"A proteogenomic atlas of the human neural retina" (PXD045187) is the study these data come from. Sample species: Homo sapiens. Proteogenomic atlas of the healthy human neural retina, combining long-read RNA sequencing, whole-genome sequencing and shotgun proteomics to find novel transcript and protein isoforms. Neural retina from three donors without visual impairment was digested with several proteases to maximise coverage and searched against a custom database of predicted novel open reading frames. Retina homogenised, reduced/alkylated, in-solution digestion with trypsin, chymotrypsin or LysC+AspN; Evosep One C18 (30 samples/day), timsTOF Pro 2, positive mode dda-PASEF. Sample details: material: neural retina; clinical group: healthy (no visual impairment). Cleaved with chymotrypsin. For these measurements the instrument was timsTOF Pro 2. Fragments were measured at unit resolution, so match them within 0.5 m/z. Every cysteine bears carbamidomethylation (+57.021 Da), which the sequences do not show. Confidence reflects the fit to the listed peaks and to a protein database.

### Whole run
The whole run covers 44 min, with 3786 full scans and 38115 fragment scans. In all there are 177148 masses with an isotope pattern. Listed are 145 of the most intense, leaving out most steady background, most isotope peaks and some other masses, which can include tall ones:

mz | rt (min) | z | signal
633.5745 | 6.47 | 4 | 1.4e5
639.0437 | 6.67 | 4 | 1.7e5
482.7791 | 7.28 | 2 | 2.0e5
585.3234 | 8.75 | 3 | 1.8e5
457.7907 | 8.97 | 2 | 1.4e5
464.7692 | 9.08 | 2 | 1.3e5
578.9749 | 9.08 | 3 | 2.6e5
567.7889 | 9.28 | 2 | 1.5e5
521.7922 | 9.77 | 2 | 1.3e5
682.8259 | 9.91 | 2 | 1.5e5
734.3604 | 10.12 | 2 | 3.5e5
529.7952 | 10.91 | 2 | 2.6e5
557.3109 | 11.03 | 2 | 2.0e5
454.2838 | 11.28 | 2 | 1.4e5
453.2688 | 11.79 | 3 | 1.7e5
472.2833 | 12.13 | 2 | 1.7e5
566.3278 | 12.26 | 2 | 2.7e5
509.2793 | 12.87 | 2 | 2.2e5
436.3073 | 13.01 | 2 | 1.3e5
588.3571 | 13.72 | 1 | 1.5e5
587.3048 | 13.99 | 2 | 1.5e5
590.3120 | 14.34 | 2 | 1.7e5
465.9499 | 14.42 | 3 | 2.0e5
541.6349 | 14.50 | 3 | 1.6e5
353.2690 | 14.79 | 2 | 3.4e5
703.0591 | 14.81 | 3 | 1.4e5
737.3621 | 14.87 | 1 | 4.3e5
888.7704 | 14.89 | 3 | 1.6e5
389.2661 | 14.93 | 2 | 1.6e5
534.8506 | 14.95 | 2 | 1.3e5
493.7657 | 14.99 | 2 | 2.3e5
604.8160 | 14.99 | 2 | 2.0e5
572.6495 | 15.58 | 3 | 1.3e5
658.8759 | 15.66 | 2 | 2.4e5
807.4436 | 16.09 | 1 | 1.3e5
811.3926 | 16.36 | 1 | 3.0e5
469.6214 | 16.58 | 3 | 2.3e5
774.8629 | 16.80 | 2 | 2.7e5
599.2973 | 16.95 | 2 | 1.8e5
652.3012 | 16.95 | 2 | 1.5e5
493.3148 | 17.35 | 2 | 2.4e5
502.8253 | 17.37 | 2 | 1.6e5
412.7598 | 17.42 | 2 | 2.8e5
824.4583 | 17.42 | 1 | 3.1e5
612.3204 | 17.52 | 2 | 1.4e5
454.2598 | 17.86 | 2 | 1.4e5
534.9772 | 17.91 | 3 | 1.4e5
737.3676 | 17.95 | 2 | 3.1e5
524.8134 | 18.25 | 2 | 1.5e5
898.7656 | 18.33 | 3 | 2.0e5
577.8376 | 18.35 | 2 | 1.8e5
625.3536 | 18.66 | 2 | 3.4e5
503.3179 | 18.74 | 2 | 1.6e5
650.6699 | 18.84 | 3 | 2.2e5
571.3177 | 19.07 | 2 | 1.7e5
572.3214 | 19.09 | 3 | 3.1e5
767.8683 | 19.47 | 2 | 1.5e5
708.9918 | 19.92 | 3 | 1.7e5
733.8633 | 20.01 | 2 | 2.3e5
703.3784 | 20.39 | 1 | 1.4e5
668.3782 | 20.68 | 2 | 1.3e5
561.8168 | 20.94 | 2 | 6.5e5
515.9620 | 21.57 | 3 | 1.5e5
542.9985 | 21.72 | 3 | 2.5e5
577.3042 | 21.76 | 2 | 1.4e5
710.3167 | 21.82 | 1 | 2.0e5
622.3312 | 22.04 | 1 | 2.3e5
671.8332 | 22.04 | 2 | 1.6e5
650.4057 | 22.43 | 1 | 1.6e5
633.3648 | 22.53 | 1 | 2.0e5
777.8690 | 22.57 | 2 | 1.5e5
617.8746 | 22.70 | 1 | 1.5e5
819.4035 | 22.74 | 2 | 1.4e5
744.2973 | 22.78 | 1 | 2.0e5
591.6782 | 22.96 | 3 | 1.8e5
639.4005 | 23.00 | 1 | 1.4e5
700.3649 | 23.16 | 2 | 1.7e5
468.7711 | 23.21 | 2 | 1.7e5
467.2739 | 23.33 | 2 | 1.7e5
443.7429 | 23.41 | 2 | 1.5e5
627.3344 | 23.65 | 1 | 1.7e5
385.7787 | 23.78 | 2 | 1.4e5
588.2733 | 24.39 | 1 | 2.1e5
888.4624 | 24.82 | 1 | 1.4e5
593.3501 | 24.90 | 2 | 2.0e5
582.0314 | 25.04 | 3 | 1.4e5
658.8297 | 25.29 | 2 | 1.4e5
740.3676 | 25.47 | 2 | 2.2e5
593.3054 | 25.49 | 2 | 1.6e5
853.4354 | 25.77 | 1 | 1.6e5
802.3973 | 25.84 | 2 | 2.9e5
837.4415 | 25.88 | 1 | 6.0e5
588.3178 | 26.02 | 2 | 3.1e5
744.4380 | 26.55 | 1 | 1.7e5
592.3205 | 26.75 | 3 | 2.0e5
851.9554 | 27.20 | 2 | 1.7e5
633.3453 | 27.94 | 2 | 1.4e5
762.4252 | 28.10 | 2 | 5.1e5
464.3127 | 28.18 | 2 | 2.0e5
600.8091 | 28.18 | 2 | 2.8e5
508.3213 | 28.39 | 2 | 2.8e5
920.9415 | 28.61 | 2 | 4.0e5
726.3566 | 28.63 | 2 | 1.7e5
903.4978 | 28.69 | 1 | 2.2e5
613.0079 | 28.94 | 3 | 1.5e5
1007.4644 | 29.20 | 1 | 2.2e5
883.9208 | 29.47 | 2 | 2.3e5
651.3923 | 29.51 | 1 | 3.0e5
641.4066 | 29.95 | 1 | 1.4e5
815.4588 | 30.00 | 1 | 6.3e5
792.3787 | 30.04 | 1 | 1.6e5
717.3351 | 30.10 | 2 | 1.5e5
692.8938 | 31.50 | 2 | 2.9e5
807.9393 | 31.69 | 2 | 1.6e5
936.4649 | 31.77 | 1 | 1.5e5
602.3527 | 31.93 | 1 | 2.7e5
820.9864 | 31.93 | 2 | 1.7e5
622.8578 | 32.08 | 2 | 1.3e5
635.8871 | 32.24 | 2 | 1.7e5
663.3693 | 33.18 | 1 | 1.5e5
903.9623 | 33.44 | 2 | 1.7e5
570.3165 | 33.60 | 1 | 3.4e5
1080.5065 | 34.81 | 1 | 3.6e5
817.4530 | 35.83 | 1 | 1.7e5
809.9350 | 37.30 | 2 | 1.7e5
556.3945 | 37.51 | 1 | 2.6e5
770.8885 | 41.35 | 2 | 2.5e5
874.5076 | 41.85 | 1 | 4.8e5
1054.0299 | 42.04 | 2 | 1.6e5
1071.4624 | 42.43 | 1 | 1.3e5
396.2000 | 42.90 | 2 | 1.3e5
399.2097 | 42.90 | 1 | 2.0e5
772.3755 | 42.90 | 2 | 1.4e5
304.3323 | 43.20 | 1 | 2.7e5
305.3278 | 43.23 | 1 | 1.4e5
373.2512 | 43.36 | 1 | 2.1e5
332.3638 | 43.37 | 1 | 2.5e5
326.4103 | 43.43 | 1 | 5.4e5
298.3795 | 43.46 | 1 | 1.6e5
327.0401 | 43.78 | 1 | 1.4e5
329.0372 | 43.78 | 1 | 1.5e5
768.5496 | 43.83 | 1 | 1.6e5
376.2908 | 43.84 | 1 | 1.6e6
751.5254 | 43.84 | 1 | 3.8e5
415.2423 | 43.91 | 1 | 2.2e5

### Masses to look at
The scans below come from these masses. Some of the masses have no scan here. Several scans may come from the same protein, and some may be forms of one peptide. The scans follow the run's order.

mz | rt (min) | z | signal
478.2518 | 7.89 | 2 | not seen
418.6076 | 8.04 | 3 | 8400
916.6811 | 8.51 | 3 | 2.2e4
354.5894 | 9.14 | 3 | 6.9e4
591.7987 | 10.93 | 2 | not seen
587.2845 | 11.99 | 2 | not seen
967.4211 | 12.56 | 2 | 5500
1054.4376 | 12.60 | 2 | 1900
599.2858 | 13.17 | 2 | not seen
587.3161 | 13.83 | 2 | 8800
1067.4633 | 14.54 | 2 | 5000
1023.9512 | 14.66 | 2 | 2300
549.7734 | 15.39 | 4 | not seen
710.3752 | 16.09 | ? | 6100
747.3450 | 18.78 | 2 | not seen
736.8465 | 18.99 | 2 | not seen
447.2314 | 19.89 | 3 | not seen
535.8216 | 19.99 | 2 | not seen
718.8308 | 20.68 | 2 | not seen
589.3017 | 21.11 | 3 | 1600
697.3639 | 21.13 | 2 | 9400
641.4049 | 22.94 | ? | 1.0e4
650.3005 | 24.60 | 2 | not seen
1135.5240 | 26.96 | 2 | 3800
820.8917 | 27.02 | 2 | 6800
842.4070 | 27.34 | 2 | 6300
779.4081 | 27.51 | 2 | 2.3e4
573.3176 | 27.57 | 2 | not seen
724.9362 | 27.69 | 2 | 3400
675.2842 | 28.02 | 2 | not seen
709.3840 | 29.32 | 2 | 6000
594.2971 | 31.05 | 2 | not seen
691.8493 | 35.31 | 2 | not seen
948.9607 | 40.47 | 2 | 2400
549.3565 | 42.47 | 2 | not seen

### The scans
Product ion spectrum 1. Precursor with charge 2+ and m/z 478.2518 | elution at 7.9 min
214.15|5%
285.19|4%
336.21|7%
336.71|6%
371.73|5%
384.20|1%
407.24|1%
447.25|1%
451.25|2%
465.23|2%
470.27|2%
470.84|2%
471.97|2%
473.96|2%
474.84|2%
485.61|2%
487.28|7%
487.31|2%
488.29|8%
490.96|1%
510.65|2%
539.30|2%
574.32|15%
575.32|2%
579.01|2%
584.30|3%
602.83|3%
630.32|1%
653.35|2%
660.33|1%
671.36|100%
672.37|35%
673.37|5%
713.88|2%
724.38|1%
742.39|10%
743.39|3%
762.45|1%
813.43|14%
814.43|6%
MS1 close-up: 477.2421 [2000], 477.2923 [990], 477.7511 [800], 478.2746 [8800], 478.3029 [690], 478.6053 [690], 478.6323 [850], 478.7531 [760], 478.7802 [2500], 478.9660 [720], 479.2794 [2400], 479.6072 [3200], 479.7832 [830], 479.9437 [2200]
Ion assignments: 487.28 -> y5; 574.32 -> y6 +S; 671.36 -> y7 +P; 336.21 -> y7^2; 742.39 -> y8 +A; 371.73 -> y8^2; 813.43 -> y9 +A; 214.15 -> b3 +AAA; 285.19 -> b4 +A; 653.35 -> y7-H2O; 575.32 -> y6 M+1; 672.37 -> y7 M+1; 743.39 -> y8 M+1; 814.43 -> y9 M+1
Suggested sequence: AAAAPSPGSAR
Probability: 99%
From: Cdc42 effector protein 4 (CDC42EP4, Q9H3Q1)

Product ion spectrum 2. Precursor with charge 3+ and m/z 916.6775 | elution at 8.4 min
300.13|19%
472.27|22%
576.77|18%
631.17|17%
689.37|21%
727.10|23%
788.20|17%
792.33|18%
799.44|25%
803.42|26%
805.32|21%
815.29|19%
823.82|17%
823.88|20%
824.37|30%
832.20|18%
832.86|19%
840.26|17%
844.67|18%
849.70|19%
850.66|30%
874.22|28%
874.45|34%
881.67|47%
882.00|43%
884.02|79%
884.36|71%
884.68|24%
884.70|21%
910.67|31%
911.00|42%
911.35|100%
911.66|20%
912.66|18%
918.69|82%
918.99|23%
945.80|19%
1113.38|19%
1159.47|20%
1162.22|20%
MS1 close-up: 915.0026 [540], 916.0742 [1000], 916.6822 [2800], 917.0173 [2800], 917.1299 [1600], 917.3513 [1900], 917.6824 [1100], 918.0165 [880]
Ion assignments: 874.45 -> y8; 945.80 -> y17^2; 472.27 -> b4; 805.32 -> b21^3; 881.67 -> b23^3 +DD; 884.02 -> precursor-H3PO4^3
Suggested sequence: IKDDEKEAEEGEDDRDS[+79.9663]ANGEDDS
Probability: 30%
Next best: IKDDEKEAEEGEDDRDSANGEDDS[+79.9663] 20%
From: Heterogeneous nuclear ribonucleoproteins C1/C2 (HNRNPC, P07910), if the peptide is right

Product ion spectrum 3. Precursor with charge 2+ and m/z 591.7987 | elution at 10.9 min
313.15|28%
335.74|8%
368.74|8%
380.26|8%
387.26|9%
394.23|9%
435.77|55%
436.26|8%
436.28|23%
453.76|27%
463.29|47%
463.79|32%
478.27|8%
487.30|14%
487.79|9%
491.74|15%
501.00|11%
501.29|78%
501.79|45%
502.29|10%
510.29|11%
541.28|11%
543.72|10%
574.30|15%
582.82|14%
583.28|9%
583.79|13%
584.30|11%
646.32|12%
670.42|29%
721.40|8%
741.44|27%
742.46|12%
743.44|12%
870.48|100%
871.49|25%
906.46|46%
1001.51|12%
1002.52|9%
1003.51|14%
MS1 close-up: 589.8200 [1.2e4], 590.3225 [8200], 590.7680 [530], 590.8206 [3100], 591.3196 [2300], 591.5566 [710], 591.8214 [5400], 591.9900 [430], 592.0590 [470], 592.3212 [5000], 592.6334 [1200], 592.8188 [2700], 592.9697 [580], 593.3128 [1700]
Ion assignments: 313.15 -> y2 +MY; 584.30 -> y5 +AAE; 478.27 -> y8^2 +KRS; 670.42 -> b7; 335.74 -> b7^2; 741.44 -> b8 +A; 870.48 -> b9 +E; 435.77 -> b9^2; 1001.51 -> b10 +M; 501.29 -> b10^2; 582.82 -> precursor-H2O^2; 742.46 -> b8 M+1; 871.49 -> b9 M+1; 1002.52 -> b10 M+1
Suggested sequence: AGVKRSAAEMY
Probability: 99%
From: Heterogeneous nuclear ribonucleoproteins C1/C2 (HNRNPC, P07910) (or a close relative)

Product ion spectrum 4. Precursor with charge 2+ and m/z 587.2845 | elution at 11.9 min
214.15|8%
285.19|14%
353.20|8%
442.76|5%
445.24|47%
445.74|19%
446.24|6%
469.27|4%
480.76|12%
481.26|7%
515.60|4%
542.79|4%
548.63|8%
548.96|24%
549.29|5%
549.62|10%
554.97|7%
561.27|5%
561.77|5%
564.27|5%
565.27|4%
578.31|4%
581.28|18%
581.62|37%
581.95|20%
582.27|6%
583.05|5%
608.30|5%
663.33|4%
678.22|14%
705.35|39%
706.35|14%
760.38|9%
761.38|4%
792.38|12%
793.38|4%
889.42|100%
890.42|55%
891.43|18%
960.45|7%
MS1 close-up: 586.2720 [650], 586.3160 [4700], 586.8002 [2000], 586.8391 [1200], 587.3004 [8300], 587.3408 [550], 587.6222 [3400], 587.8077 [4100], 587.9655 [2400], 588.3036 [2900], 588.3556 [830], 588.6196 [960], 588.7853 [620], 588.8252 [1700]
Against scan 1, this peptide measures about 218.07 Da heavier. Shared peaks include scan 1's b3 and b4. Shifted by that mass, divided by the ion's charge: scan 1's y5 to 705.35 (y7 here), y6 to 792.38 (y8 here), y7 to 889.42 (y9 here), y7^2 to 445.24 (y9^2 here), y8 to 960.45 (y10 here).
Ion assignments: 608.30 -> y6; 705.35 -> y7 +P; 353.20 -> y7^2; 792.38 -> y8 +S; 889.42 -> y9 +P; 445.24 -> y9^2; 960.45 -> y10 +A; 480.76 -> y10^2; 214.15 -> b3 +AAA; 285.19 -> b4 +A; 469.27 -> b6 +PS; 542.79 -> y12-H2O^2; 549.29 -> b7-NH3; 578.31 -> precursor-H2O^2; 706.35 -> y7 M+1; 793.38 -> y8 M+1; 890.42 -> y9 M+1
Suggested sequence: AAAAPSPGSARSM
Probability: 90%
From: Cdc42 effector protein 4 (CDC42EP4, Q9H3Q1)

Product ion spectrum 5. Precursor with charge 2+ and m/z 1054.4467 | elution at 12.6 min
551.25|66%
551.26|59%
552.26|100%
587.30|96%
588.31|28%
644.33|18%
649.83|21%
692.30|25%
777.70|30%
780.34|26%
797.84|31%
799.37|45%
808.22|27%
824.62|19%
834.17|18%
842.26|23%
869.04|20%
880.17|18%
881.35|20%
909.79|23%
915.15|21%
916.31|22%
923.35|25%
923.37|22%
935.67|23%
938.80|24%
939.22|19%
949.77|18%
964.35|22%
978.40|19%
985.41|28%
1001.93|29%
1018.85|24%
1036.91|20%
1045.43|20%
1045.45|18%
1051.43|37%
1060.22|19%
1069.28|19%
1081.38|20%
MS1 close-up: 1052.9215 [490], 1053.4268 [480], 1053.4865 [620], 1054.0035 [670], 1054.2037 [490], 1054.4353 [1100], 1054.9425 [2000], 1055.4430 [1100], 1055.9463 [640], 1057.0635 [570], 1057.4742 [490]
Ion assignments: 551.25 -> y6; 808.22 -> y8 +EQ; 923.35 -> y9 +D; 587.30 -> b6; 799.37 -> b8 +PD; 985.41 -> b10 +GE; 1045.43 -> precursor-H2O^2; 588.31 -> b6 M+1
Suggested sequence: NSKAGEPDGESLDEQPSSSSS
Probability: 90%
From: Cdc42 effector protein 4 (CDC42EP4, Q9H3Q1)

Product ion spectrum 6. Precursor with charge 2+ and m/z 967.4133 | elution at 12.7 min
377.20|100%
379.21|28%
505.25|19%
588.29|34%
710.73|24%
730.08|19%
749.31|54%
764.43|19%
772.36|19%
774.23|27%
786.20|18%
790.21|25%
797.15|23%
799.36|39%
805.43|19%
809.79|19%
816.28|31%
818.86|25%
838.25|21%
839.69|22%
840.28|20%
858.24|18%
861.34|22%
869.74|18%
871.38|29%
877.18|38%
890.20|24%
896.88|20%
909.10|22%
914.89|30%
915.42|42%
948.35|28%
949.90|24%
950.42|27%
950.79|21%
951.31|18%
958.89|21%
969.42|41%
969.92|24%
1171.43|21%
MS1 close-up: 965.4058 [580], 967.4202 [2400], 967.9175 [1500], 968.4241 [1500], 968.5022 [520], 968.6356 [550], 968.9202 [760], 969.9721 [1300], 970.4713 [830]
Against scan 5, the neutral mass is about 174.07 Da lighter. Shared peaks include scan 5's b8. Shifted by that mass: that scan's y6 to 377.20 (y4 here), y9 to 749.31 (y7 here).
Ion assignments: 377.20 -> y4; 505.25 -> y5 +Q; 749.31 -> y7 +DE; 799.36 -> b8; 838.25 -> b9-H2O
Suggested sequence: NSKAGEPDGESLDEQPSSS
Probability: 90%
From: Cdc42 effector protein 4 (CDC42EP4, Q9H3Q1)

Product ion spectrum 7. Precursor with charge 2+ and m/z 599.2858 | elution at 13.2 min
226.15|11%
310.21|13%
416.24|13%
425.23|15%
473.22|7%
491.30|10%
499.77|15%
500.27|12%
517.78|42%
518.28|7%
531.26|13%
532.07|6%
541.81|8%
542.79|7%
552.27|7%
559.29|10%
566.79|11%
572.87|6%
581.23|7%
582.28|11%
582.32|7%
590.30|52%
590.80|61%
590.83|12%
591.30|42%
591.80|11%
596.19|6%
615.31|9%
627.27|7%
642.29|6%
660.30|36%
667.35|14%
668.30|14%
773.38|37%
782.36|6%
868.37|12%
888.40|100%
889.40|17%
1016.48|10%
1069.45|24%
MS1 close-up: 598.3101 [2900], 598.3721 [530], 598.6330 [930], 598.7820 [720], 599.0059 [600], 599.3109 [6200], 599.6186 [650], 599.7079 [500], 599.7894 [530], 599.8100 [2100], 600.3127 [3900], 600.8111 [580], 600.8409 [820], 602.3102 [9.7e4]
Ion assignments: 310.21 -> y2 +KY; 425.23 -> y3 +D; 667.35 -> y5 +EL; 782.36 -> y6 +D; 1069.45 -> y9 +GTE; 416.24 -> b4; 531.26 -> b5 +D; 660.30 -> b6 +E; 773.38 -> b7 +L; 888.40 -> b8 +D; 1016.48 -> b9 +K; 642.29 -> b6-H2O; 590.30 -> precursor-H2O^2; 532.07 -> b5 M+1; 889.40 -> b8 M+1
Suggested sequence: KGTEDELDKY
Probability: 99%
From: Tropomyosin alpha-1 chain (TPM1, P09493) (or a close relative)

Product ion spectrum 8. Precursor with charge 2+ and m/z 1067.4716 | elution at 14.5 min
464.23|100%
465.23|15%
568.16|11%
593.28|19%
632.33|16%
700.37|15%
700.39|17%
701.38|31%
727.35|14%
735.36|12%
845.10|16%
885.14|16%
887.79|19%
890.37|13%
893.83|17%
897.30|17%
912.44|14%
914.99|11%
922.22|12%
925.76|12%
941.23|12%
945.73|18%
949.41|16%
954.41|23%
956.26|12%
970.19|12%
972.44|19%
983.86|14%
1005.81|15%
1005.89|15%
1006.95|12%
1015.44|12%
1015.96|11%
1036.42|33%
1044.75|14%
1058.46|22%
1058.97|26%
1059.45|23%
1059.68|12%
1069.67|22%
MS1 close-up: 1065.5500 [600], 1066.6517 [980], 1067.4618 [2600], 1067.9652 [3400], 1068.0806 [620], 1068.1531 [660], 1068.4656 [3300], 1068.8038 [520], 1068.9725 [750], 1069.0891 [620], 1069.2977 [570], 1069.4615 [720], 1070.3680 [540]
Ion assignments: 464.23 -> y5; 949.41 -> y9; 1036.42 -> y10 +S; 700.39 -> b7; 912.44 -> b9 +PD; 1058.46 -> precursor-H2O^2; 465.23 -> y5 M+1
Suggested sequence: LNSKAGEPDGESLDEQPSSSS
Probability: 90%
From: Cdc42 effector protein 4 (CDC42EP4, Q9H3Q1)

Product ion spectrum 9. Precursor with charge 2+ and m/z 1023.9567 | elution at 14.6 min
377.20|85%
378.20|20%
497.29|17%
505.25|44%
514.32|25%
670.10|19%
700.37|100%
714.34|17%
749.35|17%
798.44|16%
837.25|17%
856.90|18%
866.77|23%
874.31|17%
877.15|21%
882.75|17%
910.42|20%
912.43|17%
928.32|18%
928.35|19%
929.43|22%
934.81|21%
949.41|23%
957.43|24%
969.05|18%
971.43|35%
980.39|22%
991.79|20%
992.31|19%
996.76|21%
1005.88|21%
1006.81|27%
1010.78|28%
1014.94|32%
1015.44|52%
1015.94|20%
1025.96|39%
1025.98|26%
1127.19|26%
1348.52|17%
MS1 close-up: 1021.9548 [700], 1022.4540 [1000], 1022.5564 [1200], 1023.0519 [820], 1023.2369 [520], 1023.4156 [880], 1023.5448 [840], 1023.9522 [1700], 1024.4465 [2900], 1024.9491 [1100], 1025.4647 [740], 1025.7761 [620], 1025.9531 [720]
Compared with scan 8, this peptide measures about 87.03 Da lighter. The peaks in common include scan 8's b7 and b9. Moved by the same mass: that scan's y5 to 377.20 (y4 here), y10 to 949.41 (y9 here).
Ion assignments: 377.20 -> y4; 505.25 -> y5 +Q; 749.35 -> y7 +DE; 949.41 -> y9 +SL; 910.42 -> y18^2; 514.32 -> b5; 700.37 -> b7 +GE; 912.43 -> b9 +PD; 971.43 -> b19^2; 497.29 -> b5-NH3; 1015.44 -> precursor-H2O^2; 378.20 -> y4 M+1
Suggested sequence: LNSKAGEPDGESLDEQPSSS
Probability: 99%
From: Cdc42 effector protein 4 (CDC42EP4, Q9H3Q1)

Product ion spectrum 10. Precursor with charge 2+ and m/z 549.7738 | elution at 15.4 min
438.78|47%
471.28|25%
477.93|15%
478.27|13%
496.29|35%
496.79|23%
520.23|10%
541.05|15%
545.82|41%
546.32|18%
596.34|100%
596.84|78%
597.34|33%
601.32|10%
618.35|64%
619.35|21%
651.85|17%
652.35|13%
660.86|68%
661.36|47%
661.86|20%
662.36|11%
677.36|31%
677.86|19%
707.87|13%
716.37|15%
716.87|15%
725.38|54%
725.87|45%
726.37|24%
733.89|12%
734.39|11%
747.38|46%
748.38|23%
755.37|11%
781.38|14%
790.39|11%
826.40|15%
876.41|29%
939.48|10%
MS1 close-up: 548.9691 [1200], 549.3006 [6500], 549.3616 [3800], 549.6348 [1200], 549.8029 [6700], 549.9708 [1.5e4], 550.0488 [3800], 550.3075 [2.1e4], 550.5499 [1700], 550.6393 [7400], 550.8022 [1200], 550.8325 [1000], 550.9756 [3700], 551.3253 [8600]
Ion assignments: none
Suggested sequence: unknown

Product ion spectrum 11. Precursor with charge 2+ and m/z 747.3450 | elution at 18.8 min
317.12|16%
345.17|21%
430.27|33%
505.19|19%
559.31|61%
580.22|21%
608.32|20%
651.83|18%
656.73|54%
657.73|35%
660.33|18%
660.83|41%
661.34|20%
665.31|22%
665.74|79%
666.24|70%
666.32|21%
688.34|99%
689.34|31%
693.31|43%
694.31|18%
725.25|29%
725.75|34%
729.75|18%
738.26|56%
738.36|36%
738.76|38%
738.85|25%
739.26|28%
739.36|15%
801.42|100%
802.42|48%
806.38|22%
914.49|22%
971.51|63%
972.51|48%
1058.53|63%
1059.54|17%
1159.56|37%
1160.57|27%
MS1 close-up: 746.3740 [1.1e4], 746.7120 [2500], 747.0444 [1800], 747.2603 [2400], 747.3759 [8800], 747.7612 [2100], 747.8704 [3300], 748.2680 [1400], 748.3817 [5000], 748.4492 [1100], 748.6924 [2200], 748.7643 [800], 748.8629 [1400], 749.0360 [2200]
Ion assignments: 430.27 -> y4; 559.31 -> y5 +E; 688.34 -> y6 +E; 801.42 -> y7 +L; 914.49 -> y8 +I; 971.51 -> y9 +G; 1058.53 -> y10 +S; 1159.56 -> y11 +T; 660.33 -> y12^2 +C; 580.22 -> b6; 693.31 -> b7 +I; 806.38 -> b8 +L; 317.12 -> b3-H2O; 505.19 -> b5-H2O; 665.31 -> a7; 738.26 -> precursor-H2O^2; 689.34 -> y6 M+1; 694.31 -> b7 M+1; 802.42 -> y7 M+1; 972.51 -> y9 M+1; 1059.54 -> y10 M+1; 1160.57 -> y11 M+1
Suggested sequence: SSCTSGILEERSPA
Probability: 99%
From: Cdc42 effector protein 4 (CDC42EP4, Q9H3Q1)

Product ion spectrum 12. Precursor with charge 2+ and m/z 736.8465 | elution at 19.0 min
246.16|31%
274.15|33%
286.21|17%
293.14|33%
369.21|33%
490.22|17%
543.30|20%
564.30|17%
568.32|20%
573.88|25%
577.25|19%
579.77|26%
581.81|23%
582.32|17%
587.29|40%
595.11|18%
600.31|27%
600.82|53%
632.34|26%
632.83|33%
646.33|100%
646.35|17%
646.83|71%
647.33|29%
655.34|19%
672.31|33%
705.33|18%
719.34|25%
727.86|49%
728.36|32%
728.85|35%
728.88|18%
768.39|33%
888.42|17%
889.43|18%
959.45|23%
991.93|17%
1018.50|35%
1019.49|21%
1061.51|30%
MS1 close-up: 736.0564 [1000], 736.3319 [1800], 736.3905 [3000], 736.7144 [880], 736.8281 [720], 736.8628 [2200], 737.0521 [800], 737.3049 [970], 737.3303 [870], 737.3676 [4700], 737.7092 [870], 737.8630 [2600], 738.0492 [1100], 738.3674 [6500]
Ion assignments: 768.39 -> y6; 600.31 -> y10^2; 274.15 -> b2 +SW; 490.22 -> b4 +DT; 577.25 -> b5 +S; 705.33 -> b6 +K; 1061.51 -> b9 +KDL; 581.81 -> b10^2 +T; 646.33 -> b11^2 +E; 246.16 -> a2; 727.86 -> precursor-H2O^2
Suggested sequence: SWDTSKKDLTEY
Probability: 99%
From: Heterogeneous nuclear ribonucleoprotein D-like (HNRNPDL, O14979)

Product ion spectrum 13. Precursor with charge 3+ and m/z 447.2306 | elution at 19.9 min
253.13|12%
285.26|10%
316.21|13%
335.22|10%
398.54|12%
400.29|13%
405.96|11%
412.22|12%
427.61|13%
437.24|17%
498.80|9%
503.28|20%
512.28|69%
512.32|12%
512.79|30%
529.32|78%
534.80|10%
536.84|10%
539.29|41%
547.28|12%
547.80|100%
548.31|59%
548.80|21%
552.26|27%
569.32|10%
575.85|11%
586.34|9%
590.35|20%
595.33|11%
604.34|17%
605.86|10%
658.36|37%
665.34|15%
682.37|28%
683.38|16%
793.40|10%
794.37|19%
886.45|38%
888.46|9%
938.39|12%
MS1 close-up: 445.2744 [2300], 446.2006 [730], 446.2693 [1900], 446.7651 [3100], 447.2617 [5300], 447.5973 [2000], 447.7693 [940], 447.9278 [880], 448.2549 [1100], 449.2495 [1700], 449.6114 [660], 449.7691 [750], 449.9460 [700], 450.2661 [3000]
Ion assignments: 569.32 -> y5; 682.37 -> y6 +L; 400.29 -> b4; 529.32 -> b5 +E; 658.36 -> b6 +E; 886.45 -> b8 +LD; 512.28 -> b9^2 +H; 547.80 -> b10^2 +A; 604.34 -> b11^2 +L; 437.24 -> y4-NH3; 552.26 -> y5-NH3; 665.34 -> y6-NH3; 793.40 -> y7-H2O; 794.37 -> y7-NH3; 503.28 -> b9-H2O^2; 595.33 -> b11-H2O^2; 285.26 -> a3 or y5^2; 683.38 -> y6 M+1
Suggested sequence: KAISEELDHALN
Probability: 99%
From: Tropomyosin alpha-1 chain (TPM1, P09493) (or a close relative)

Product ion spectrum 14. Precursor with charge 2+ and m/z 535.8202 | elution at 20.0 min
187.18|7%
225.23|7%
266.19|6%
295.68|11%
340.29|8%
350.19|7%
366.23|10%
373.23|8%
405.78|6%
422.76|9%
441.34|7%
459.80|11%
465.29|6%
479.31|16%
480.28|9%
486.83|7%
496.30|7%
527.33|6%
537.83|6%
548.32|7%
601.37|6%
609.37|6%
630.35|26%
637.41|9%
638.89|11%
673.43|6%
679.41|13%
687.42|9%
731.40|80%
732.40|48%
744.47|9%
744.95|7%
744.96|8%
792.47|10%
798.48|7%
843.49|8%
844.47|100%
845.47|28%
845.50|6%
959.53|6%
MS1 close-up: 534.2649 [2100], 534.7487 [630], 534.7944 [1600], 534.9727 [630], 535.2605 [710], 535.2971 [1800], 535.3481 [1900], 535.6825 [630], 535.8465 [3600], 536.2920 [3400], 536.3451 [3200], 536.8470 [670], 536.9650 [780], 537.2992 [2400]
Ion assignments: 630.35 -> y6; 731.40 -> y7 +T; 366.23 -> y7^2; 844.47 -> y8 +I; 422.76 -> y8^2; 479.31 -> y9^2 +L; 340.29 -> b3 +ILI; 441.34 -> b4 +T; 732.40 -> y7 M+1; 845.47 -> y8 M+1
Suggested sequence: ILITGAHKAF
Probability: 85%
From: Glucosamine-6-phosphate deaminase 1 (GNPDA1, P46926) (or a close relative)

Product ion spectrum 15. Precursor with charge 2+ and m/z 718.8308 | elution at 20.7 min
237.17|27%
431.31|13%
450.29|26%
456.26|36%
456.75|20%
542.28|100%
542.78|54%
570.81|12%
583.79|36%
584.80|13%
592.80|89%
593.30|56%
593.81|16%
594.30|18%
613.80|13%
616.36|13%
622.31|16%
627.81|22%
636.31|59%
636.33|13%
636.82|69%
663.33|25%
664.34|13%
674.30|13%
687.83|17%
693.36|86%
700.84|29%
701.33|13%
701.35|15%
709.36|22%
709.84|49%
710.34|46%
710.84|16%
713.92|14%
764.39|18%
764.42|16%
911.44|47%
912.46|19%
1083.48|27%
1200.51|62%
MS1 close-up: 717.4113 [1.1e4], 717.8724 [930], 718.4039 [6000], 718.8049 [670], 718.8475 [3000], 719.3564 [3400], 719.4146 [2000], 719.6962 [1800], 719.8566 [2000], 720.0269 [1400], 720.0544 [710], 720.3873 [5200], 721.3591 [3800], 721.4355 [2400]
Ion assignments: 1200.51 -> y12; 237.17 -> b2 +HV; 450.29 -> b4 +GR; 693.36 -> b7 +AGD; 764.39 -> b8 +A; 911.44 -> b9 +F; 456.26 -> b9^2; 1083.48 -> b11 +GD; 542.28 -> b11^2; 592.80 -> b12^2 +T; 636.31 -> b13^2 +S; 709.84 -> precursor-H2O^2; 912.46 -> b9 M+1
Suggested sequence: HVGRAGDAFGDTSF
Probability: 99%
From: Cdc42 effector protein 4 (CDC42EP4, Q9H3Q1)

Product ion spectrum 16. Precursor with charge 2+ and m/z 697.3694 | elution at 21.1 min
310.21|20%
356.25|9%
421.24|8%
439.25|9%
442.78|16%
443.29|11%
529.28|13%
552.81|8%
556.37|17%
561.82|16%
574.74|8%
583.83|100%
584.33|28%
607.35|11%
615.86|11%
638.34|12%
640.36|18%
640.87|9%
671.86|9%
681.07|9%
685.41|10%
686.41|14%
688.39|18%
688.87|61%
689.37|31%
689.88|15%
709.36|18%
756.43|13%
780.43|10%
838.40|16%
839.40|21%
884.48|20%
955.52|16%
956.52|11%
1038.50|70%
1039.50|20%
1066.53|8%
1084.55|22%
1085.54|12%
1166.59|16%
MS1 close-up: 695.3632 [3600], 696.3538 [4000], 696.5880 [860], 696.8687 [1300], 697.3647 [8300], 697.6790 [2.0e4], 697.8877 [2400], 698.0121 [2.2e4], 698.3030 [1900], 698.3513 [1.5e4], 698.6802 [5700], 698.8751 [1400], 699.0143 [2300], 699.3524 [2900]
Ion assignments: 310.21 -> y2 +KY; 439.25 -> y3 +E; 638.34 -> y5 +QA; 709.36 -> y6 +A; 838.40 -> y7 +E; 1038.50 -> y9 +SL; 1166.59 -> y10 +K; 583.83 -> y10^2; 640.36 -> y11^2 +L; 356.25 -> b3 +NLK; 443.29 -> b4 +S; 556.37 -> b5 +L; 685.41 -> b6 +E; 756.43 -> b7 +A; 884.48 -> b8 +Q; 442.78 -> b8^2; 955.52 -> b9 +A; 1084.55 -> b10 +E; 421.24 -> y3-H2O; 1066.53 -> b10-H2O; 688.39 -> precursor-H2O^2; 956.52 -> b9 M+1; 1039.50 -> y9 M+1; 1085.54 -> b10 M+1
Suggested sequence: NLKSLEAQAEKY
Probability: 99%
From: Tropomyosin alpha-1 chain (TPM1, P09493) (or a close relative)

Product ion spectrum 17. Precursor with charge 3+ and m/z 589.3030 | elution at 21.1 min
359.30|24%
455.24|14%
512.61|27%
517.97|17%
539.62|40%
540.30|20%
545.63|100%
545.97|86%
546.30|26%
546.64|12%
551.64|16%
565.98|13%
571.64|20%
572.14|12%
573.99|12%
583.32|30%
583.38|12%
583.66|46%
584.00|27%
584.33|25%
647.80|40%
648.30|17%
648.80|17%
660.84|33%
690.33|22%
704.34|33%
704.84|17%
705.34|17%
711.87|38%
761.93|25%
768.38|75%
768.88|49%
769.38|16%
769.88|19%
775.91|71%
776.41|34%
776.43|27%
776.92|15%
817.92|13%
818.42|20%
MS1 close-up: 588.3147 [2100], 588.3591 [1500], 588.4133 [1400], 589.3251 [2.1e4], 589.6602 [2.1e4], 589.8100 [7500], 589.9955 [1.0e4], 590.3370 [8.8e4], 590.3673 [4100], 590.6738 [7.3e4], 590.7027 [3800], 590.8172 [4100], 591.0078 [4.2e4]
Ion assignments: 359.30 -> y3 +KVL; 711.87 -> y11^2; 775.91 -> y12^2 +K; 704.34 -> b11^2; 768.38 -> b12^2 +K; 817.92 -> b13^2 +V; 545.63 -> b13^3; 455.24 -> b4-H2O or y4-NH3; 647.80 -> b10^2 or y10^2
Suggested sequence: SQKEDRYEEEIKVL
Probability: 99%
From: Tropomyosin alpha-1 chain (TPM1, P09493)

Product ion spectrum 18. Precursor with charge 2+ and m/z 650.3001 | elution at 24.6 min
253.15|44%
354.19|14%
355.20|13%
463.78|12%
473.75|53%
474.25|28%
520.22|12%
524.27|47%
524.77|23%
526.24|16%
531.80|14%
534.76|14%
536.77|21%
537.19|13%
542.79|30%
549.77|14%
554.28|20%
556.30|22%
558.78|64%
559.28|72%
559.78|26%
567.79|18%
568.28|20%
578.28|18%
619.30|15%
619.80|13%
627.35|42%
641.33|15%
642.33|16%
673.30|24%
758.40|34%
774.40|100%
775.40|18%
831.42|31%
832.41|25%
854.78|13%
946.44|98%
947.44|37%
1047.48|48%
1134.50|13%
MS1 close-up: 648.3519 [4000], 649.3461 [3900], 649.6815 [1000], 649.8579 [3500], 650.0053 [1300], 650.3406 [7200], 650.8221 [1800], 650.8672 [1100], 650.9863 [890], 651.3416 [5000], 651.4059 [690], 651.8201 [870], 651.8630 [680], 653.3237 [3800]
Against scan 15, this peptide measures about 137.06 Da lighter. Moved by the same mass, divided by the ion's charge: scan 15's b7 to 556.30 (b6 here), b8 to 627.35 (b7 here), b9 to 774.40 (b8 here), b11 to 946.44 (b10 here), b11^2 to 473.75 (b10^2 here).
Ion assignments: 253.15 -> y2 +SF; 354.19 -> y3 +T; 526.24 -> y5 +GD; 673.30 -> y6 +F; 556.30 -> b6; 627.35 -> b7 +A; 774.40 -> b8 +F; 831.42 -> b9 +G; 946.44 -> b10 +D; 473.75 -> b10^2; 1047.48 -> b11 +T; 524.27 -> b11^2; 1134.50 -> b12 +S; 567.79 -> b12^2; 641.33 -> precursor-H2O^2; 775.40 -> b8 M+1; 947.44 -> b10 M+1
Suggested sequence: VGRAGDAFGDTSF
Probability: 99%
From: Cdc42 effector protein 4 (CDC42EP4, Q9H3Q1)

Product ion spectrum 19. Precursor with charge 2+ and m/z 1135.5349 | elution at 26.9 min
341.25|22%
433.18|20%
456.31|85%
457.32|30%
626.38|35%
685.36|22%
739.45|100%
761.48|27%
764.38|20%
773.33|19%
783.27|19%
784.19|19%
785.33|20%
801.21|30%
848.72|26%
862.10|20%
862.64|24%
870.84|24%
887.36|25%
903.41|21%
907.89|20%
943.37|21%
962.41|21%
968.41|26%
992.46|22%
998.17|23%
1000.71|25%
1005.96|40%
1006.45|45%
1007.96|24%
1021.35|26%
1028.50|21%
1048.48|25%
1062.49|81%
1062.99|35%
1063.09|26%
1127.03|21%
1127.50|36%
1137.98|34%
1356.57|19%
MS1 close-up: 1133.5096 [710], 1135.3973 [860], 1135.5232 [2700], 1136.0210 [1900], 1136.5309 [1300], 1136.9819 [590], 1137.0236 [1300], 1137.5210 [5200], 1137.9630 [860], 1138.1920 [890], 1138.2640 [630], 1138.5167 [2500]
Ion assignments: 456.31 -> y4; 685.36 -> y6 +ND; 1000.71 -> y9 +EGE; 626.38 -> b5; 739.45 -> b6 +I; 907.89 -> b15^2; 1006.45 -> b17^2 +PV; 1062.49 -> b18^2 +L; 341.25 -> y3-H2O; 1127.50 -> precursor-NH3^2; 457.32 -> y4 M+1
Suggested sequence: RNIELICQENEGENDPVLQ
Probability: 90%
From: Microtubule-associated protein RP/EB family member 1 (MAPRE1, Q15691)

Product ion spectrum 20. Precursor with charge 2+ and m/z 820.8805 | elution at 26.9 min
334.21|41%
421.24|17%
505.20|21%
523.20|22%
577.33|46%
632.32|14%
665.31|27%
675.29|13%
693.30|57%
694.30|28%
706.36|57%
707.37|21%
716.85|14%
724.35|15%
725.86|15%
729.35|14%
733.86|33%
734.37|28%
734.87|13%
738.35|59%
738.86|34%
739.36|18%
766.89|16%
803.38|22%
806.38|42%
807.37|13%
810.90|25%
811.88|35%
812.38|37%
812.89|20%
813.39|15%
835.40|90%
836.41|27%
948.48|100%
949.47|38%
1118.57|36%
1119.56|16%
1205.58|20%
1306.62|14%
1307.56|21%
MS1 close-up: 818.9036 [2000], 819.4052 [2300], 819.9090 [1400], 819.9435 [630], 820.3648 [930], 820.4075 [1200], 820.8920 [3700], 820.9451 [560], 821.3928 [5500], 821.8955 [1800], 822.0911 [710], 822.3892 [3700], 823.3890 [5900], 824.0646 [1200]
Compared with scan 11, the neutral mass is about 147.07 Da heavier. Recurring here: that scan's b7 and b8. Moved by the same mass: that scan's y4 to 577.33 (y5 here), y5 to 706.36 (y6 here), y6 to 835.40 (y7 here), y7 to 948.48 (y8 here), y9 to 1118.57 (y10 here).
Ion assignments: 334.21 -> y3 +PAF; 421.24 -> y4 +S; 577.33 -> y5 +R; 706.36 -> y6 +E; 835.40 -> y7 +E; 948.48 -> y8 +L; 1118.57 -> y10 +GI; 1205.58 -> y11 +S; 1306.62 -> y12 +T; 733.86 -> y13^2 +C; 523.20 -> b5; 693.30 -> b7 +GI; 806.38 -> b8 +L; 1307.56 -> b12; 738.35 -> b14^2 +PA; 505.20 -> b5-H2O; 675.29 -> b7-H2O; 665.31 -> a7; 811.88 -> precursor-H2O^2; 694.30 -> b7 M+1; 707.37 -> y6 M+1; 807.37 -> b8 M+1; 836.41 -> y7 M+1; 949.47 -> y8 M+1; 1119.56 -> y10 M+1
Suggested sequence: SSCTSGILEERSPAF
Probability: 99%
From: Cdc42 effector protein 4 (CDC42EP4, Q9H3Q1)

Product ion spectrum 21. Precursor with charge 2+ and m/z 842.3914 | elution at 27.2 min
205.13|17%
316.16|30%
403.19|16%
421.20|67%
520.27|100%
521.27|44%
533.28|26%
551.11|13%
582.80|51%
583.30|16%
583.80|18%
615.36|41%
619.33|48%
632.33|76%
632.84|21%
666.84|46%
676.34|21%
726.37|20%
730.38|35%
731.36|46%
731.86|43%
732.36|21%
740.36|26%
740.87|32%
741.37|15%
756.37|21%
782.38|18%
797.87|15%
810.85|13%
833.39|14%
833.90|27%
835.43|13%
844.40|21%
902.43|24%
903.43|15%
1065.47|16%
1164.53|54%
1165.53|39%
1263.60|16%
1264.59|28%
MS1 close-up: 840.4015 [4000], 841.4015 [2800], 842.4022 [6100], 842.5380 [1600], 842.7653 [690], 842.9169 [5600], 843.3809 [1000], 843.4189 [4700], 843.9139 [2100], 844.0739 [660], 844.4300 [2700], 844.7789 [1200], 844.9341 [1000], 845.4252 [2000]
Ion assignments: 205.13 -> y1 +W; 421.20 -> y3 +SE; 520.27 -> y4 +V; 619.33 -> y5 +V; 782.38 -> y6 +Y; 756.37 -> y13^2; 615.36 -> b6; 730.38 -> b7 +D; 902.43 -> b9 +GD; 1065.47 -> b10 +Y; 533.28 -> b10^2; 1164.53 -> b11 +V; 582.80 -> b11^2; 1263.60 -> b12 +V; 632.33 -> b12^2; 740.36 -> b14^2 +SE; 316.16 -> y2-H2O; 403.19 -> y3-H2O; 833.39 -> precursor-H2O^2; 521.27 -> y4 M+1; 903.43 -> b9 M+1; 1165.53 -> b11 M+1
Suggested sequence: TASKQVDGDYVVSEW
Probability: 99%
From: Phytanoyl-CoA hydroxylase-interacting protein-like (PHYHIPL, Q96FC7)

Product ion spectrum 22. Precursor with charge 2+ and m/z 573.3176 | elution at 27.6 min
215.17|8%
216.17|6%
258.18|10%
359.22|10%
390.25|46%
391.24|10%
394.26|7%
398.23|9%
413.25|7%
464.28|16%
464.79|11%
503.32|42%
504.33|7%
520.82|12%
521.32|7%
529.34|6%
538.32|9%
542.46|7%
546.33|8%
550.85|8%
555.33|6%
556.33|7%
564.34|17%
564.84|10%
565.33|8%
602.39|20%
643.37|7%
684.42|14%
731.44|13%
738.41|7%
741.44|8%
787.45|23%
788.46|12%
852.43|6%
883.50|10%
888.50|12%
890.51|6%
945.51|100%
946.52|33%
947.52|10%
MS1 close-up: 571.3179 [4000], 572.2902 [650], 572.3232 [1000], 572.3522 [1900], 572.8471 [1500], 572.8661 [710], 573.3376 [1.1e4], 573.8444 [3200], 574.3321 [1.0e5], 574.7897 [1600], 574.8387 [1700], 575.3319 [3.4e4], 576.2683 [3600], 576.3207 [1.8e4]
Ion assignments: 390.25 -> y3 +KGW; 503.32 -> y4 +I; 602.39 -> y5 +V; 787.45 -> y7 +GQ; 394.26 -> y7^2; 888.50 -> y8 +T; 945.51 -> y9 +G; 258.18 -> b3 +SLG; 359.22 -> b4 +T; 643.37 -> b7 +GQV; 464.28 -> y9-H2O^2; 520.82 -> y10-H2O^2; 398.23 -> b5-H2O; 738.41 -> b8-H2O; 564.34 -> precursor-H2O^2; 391.24 -> y3 M+1; 504.33 -> y4 M+1; 788.46 -> y7 M+1; 946.52 -> y9 M+1
Suggested sequence: SLGTGQVIKGW
Probability: 99%
From: Peptidyl-prolyl cis-trans isomerase FKBP2 (FKBP2, P26885)

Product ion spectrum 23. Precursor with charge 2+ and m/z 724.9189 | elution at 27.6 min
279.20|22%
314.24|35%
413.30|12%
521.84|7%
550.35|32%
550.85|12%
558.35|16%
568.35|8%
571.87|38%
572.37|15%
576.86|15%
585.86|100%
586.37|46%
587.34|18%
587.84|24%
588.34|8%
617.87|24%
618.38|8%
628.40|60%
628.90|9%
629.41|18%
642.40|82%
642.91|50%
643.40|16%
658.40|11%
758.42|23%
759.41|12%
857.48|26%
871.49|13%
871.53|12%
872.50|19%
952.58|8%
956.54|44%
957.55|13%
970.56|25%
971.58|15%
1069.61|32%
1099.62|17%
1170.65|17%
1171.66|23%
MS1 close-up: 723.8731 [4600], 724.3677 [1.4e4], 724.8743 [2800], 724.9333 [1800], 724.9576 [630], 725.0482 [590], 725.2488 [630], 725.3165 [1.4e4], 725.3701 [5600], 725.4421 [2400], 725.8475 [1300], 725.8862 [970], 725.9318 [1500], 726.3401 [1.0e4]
Ion assignments: 279.20 -> y2 +IF; 568.35 -> y10^2; 617.87 -> y11^2 +V; 314.24 -> b3 +TLV; 413.30 -> b4 +V; 871.49 -> b8; 970.56 -> b9 +V; 1099.62 -> b10 +E; 550.35 -> b10^2; 1170.65 -> b11 +A; 585.86 -> b11^2; 642.40 -> b12^2 +I; 952.58 -> b9-H2O; 971.58 -> b9 M+1
Suggested sequence: TLVVKKSDVEAIF
Probability: 99%
From: Heterogeneous nuclear ribonucleoproteins C1/C2 (HNRNPC, P07910) (or a close relative)

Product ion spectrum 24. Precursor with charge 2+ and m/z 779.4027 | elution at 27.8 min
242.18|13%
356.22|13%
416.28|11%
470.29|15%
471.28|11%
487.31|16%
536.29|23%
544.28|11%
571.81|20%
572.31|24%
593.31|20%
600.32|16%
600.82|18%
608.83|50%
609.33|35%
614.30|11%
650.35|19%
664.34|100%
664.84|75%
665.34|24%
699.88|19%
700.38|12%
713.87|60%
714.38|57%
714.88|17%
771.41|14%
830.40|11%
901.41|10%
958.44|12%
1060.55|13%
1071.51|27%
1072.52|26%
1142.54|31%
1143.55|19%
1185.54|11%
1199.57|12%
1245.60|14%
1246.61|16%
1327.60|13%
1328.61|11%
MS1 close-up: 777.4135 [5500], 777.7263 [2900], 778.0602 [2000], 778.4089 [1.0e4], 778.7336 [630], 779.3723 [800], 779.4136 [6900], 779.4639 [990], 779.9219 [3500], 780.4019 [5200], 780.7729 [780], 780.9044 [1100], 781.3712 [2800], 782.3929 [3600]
Ion assignments: 416.28 -> y4; 487.31 -> y5 +A; 600.32 -> y6 +I; 1245.60 -> y12; 242.18 -> b3 +AAV; 614.30 -> b7; 958.44 -> b10 +GRM; 1071.51 -> b11 +I; 536.29 -> b11^2; 1142.54 -> b12 +A; 571.81 -> b12^2; 1199.57 -> b13 +G; 1327.60 -> b14 +Q; 664.34 -> b14^2; 713.87 -> b15^2 +V; 470.29 -> y5-NH3; 1143.55 -> b12 M+1; 1328.61 -> b14 M+1
Suggested sequence: AAVAGEDGRMIAGQVL
Probability: 98%
From: Heterogeneous nuclear ribonucleoproteins C1/C2 (HNRNPC, P07910)

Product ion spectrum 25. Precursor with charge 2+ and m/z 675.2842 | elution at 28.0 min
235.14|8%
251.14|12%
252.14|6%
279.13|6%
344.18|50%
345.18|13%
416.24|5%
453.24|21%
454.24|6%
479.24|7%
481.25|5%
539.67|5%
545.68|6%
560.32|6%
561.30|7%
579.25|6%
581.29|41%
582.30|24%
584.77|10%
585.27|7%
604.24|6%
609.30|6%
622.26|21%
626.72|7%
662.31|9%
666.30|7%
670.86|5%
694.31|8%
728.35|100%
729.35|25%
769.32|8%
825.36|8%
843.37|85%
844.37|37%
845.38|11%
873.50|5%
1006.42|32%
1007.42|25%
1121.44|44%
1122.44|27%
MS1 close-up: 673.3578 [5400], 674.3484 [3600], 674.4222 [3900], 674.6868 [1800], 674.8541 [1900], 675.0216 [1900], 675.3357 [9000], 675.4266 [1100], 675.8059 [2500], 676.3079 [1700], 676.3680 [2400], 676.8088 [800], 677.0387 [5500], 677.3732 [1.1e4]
Ion assignments: 453.24 -> y3 +RDY; 581.29 -> y4 +Q; 728.35 -> y5 +F; 843.37 -> y6 +D; 1006.42 -> y7 +Y; 1121.44 -> y8 +D; 561.30 -> y8^2; 344.18 -> b3 +DLD; 622.26 -> b5 +YD; 769.32 -> b6 +F; 584.77 -> b9^2 +QRD; 279.13 -> y2-H2O; 825.36 -> y6-H2O; 604.24 -> b5-H2O; 479.24 -> a4; 666.30 -> precursor-H2O^2; 454.24 -> y3 M+1; 729.35 -> y5 M+1; 844.37 -> y6 M+1; 1007.42 -> y7 M+1; 1122.44 -> y8 M+1
Suggested sequence: DLDYDFQRDY
Probability: 99%
From: Heterogeneous nuclear ribonucleoproteins C1/C2 (HNRNPC, P07910)

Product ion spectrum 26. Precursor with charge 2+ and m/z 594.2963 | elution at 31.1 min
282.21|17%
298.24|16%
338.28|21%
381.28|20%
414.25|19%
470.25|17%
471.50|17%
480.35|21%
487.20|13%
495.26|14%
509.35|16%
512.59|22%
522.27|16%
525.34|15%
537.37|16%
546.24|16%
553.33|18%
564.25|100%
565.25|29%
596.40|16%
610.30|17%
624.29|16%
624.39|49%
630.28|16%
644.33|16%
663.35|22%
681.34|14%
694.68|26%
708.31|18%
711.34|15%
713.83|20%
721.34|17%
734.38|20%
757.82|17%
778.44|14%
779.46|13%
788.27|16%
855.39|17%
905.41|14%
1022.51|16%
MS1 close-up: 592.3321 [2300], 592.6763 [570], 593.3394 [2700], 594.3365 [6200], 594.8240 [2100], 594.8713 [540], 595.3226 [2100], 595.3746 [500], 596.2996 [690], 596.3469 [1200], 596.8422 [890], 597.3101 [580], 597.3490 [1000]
Ion assignments: 564.25 -> y5; 708.31 -> y7 +GS; 381.28 -> b4; 480.35 -> b5 +V; 537.37 -> b6 +G; 624.39 -> b7 +S; 721.34 -> b8 +P; 778.44 -> b9 +G; 1022.51 -> b11 +DE; 546.24 -> y5-H2O; 509.35 -> a6; 596.40 -> a7; 565.25 -> y5 M+1
Suggested sequence: VIAPVGSPGDEF
Probability: 99%
From: Phytanoyl-CoA hydroxylase-interacting protein-like (PHYHIPL, Q96FC7)

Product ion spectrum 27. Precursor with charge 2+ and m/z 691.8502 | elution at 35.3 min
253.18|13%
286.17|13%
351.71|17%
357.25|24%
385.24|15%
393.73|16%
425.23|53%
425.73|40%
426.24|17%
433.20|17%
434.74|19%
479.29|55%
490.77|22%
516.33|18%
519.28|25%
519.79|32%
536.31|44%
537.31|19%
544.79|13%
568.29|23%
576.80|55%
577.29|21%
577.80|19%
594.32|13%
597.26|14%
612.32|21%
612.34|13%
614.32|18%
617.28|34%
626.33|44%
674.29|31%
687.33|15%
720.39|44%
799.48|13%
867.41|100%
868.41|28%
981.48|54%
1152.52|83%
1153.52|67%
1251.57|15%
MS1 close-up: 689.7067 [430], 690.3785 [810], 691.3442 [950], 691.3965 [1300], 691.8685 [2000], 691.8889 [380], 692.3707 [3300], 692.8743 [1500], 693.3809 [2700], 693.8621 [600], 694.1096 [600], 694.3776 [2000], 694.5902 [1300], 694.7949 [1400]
Ion assignments: 516.33 -> y5; 479.29 -> b4; 536.31 -> b5 +G; 720.39 -> b7 +PS; 867.41 -> b8 +M[+15.9949]; 490.77 -> b9^2 +L; 1152.52 -> b11 +GD; 576.80 -> b11^2; 1251.57 -> b12 +V; 626.33 -> b12^2; 385.24 -> y4-H2O; 519.28 -> b10^2 or b5-NH3; 537.31 -> b5 M+1; 868.41 -> b8 M+1; 1153.52 -> b11 M+1
Suggested sequence: HIDLGPSM[+15.9949]LGDVL
Probability: 99%
From: Cdc42 effector protein 4 (CDC42EP4, Q9H3Q1)

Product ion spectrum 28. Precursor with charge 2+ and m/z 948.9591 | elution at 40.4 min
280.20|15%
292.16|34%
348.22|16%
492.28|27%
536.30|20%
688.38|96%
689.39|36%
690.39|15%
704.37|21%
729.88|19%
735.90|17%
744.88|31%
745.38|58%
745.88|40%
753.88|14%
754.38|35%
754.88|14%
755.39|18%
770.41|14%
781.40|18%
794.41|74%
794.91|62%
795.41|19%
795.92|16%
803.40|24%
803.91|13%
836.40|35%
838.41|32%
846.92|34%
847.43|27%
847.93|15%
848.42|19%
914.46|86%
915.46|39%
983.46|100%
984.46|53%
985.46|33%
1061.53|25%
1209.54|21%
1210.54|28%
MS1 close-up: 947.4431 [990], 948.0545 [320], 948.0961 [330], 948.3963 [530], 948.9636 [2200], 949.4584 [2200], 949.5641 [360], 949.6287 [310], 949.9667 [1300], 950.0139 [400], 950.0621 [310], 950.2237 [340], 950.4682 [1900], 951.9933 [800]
Ion assignments: 292.16 -> y2 +SW; 492.28 -> y4 +TV; 688.38 -> y6 +PV; 914.46 -> y8 +PE; 1061.53 -> y9 +F; 836.40 -> b7; 983.46 -> b8 +F; 1209.54 -> b10 +PE; 753.88 -> b13^2 +PVT; 803.40 -> b14^2 +V; 846.92 -> b15^2 +S; 689.39 -> y6 M+1; 915.46 -> y8 M+1; 984.46 -> b8 M+1
Suggested sequence: GCLVKDYFPEPVTVSW
Probability: 90%
From: Immunoglobulin gamma-1 heavy chain (P0DOX5) (or a close relative)

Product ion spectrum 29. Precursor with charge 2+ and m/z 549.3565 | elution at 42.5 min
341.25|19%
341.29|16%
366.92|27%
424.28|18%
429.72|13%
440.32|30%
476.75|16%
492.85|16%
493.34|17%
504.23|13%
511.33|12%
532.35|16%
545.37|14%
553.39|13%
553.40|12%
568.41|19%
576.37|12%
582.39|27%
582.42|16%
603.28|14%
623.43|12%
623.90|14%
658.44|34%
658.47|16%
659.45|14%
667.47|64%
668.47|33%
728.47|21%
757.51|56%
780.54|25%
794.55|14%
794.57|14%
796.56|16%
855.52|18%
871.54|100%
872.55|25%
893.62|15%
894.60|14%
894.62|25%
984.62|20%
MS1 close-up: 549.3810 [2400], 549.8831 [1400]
Ion assignments: 545.37 -> y4; 658.44 -> y5 +I; 757.51 -> y6 +V; 871.54 -> y7 +N; 984.62 -> y8 +I; 492.85 -> y8^2; 341.25 -> b3 +IIN; 440.32 -> b4 +V; 553.39 -> b5 +I; 794.55 -> b7 +KL; 893.62 -> b8 +V; 872.55 -> y7 M+1
Suggested sequence: IINVIKLVW
Probability: 99%
From: Prenylcysteine oxidase 1 (PCYOX1, Q9UHG3)

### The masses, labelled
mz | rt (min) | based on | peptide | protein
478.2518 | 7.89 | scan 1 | AAAAPSPGSAR | CDC42EP4
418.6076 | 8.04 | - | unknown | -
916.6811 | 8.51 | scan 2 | IKDDEKEAEEGEDDRDS[+79.9663]ANGEDDS (only a guess) | HNRNPC, if the peptide is right
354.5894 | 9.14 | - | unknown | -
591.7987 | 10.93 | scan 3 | AGVKRSAAEMY | HNRNPC (or a close relative)
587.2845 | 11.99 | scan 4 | AAAAPSPGSARSM | CDC42EP4
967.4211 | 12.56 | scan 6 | NSKAGEPDGESLDEQPSSS | CDC42EP4
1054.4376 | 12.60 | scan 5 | NSKAGEPDGESLDEQPSSSSS | CDC42EP4
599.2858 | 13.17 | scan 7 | KGTEDELDKY | TPM1 (or a close relative)
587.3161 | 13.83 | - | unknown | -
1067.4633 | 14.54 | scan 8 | LNSKAGEPDGESLDEQPSSSS | CDC42EP4
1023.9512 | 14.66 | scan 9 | LNSKAGEPDGESLDEQPSSS | CDC42EP4
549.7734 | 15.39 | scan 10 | unknown | -
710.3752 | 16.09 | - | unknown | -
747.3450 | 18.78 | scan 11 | SSCTSGILEERSPA | CDC42EP4
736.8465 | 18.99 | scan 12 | SWDTSKKDLTEY | HNRNPDL
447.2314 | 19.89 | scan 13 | KAISEELDHALN | TPM1 (or a close relative)
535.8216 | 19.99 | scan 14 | ILITGAHKAF | GNPDA1 (or a close relative)
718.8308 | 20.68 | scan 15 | HVGRAGDAFGDTSF | CDC42EP4
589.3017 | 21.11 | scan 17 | SQKEDRYEEEIKVL | TPM1
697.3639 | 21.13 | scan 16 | NLKSLEAQAEKY | TPM1 (or a close relative)
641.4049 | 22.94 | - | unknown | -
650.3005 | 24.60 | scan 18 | VGRAGDAFGDTSF | CDC42EP4
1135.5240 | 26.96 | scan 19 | RNIELICQENEGENDPVLQ | MAPRE1
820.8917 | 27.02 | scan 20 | SSCTSGILEERSPAF | CDC42EP4
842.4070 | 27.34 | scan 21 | TASKQVDGDYVVSEW | PHYHIPL
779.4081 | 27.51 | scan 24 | AAVAGEDGRMIAGQVL | HNRNPC
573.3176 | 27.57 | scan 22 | SLGTGQVIKGW | FKBP2
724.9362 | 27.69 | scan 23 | TLVVKKSDVEAIF | HNRNPC (or a close relative)
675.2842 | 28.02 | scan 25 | DLDYDFQRDY | HNRNPC
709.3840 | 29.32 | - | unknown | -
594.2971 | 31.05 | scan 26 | VIAPVGSPGDEF | PHYHIPL
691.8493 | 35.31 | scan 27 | HIDLGPSM[+15.9949]LGDVL | CDC42EP4
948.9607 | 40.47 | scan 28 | GCLVKDYFPEPVTVSW | Immunoglobulin gamma-1 heavy chain (P0DOX5) (or a close relative)
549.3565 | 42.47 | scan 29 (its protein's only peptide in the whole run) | IINVIKLVW | PCYOX1 (rests on one peptide)

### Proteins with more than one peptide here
- Scans 1, 4, 5, 6, 8, 9, 11, 15, 18, 20 and 27: 11 peptides of Cdc42 effector protein 4 (CDC42EP4, Q9H3Q1). These scans cover residues 39-74, 210-222, 287-299 and 311-325 of its 356 residues.
- Scans 3, 23, 24 and 25: 4 peptides of Heterogeneous nuclear ribonucleoproteins C1/C2 (HNRNPC, P07910). These scans cover residues 25-37, 65-80, 95-105 and 123-132 of its 306 residues. 2 of the peptides could also come from a close relative. Scan 2 may belong here too.
- Scans 7, 13, 16 and 17: 4 peptides of Tropomyosin alpha-1 chain (TPM1, P09493). These scans cover residues 51-60, 203-228 and 268-279 of its 284 residues. 3 of the peptides could also come from a close relative.
- Scans 21 and 26: 2 peptides of Phytanoyl-CoA hydroxylase-interacting protein-like (PHYHIPL, Q96FC7). These scans cover residues 136-150 and 284-295 of its 376 residues.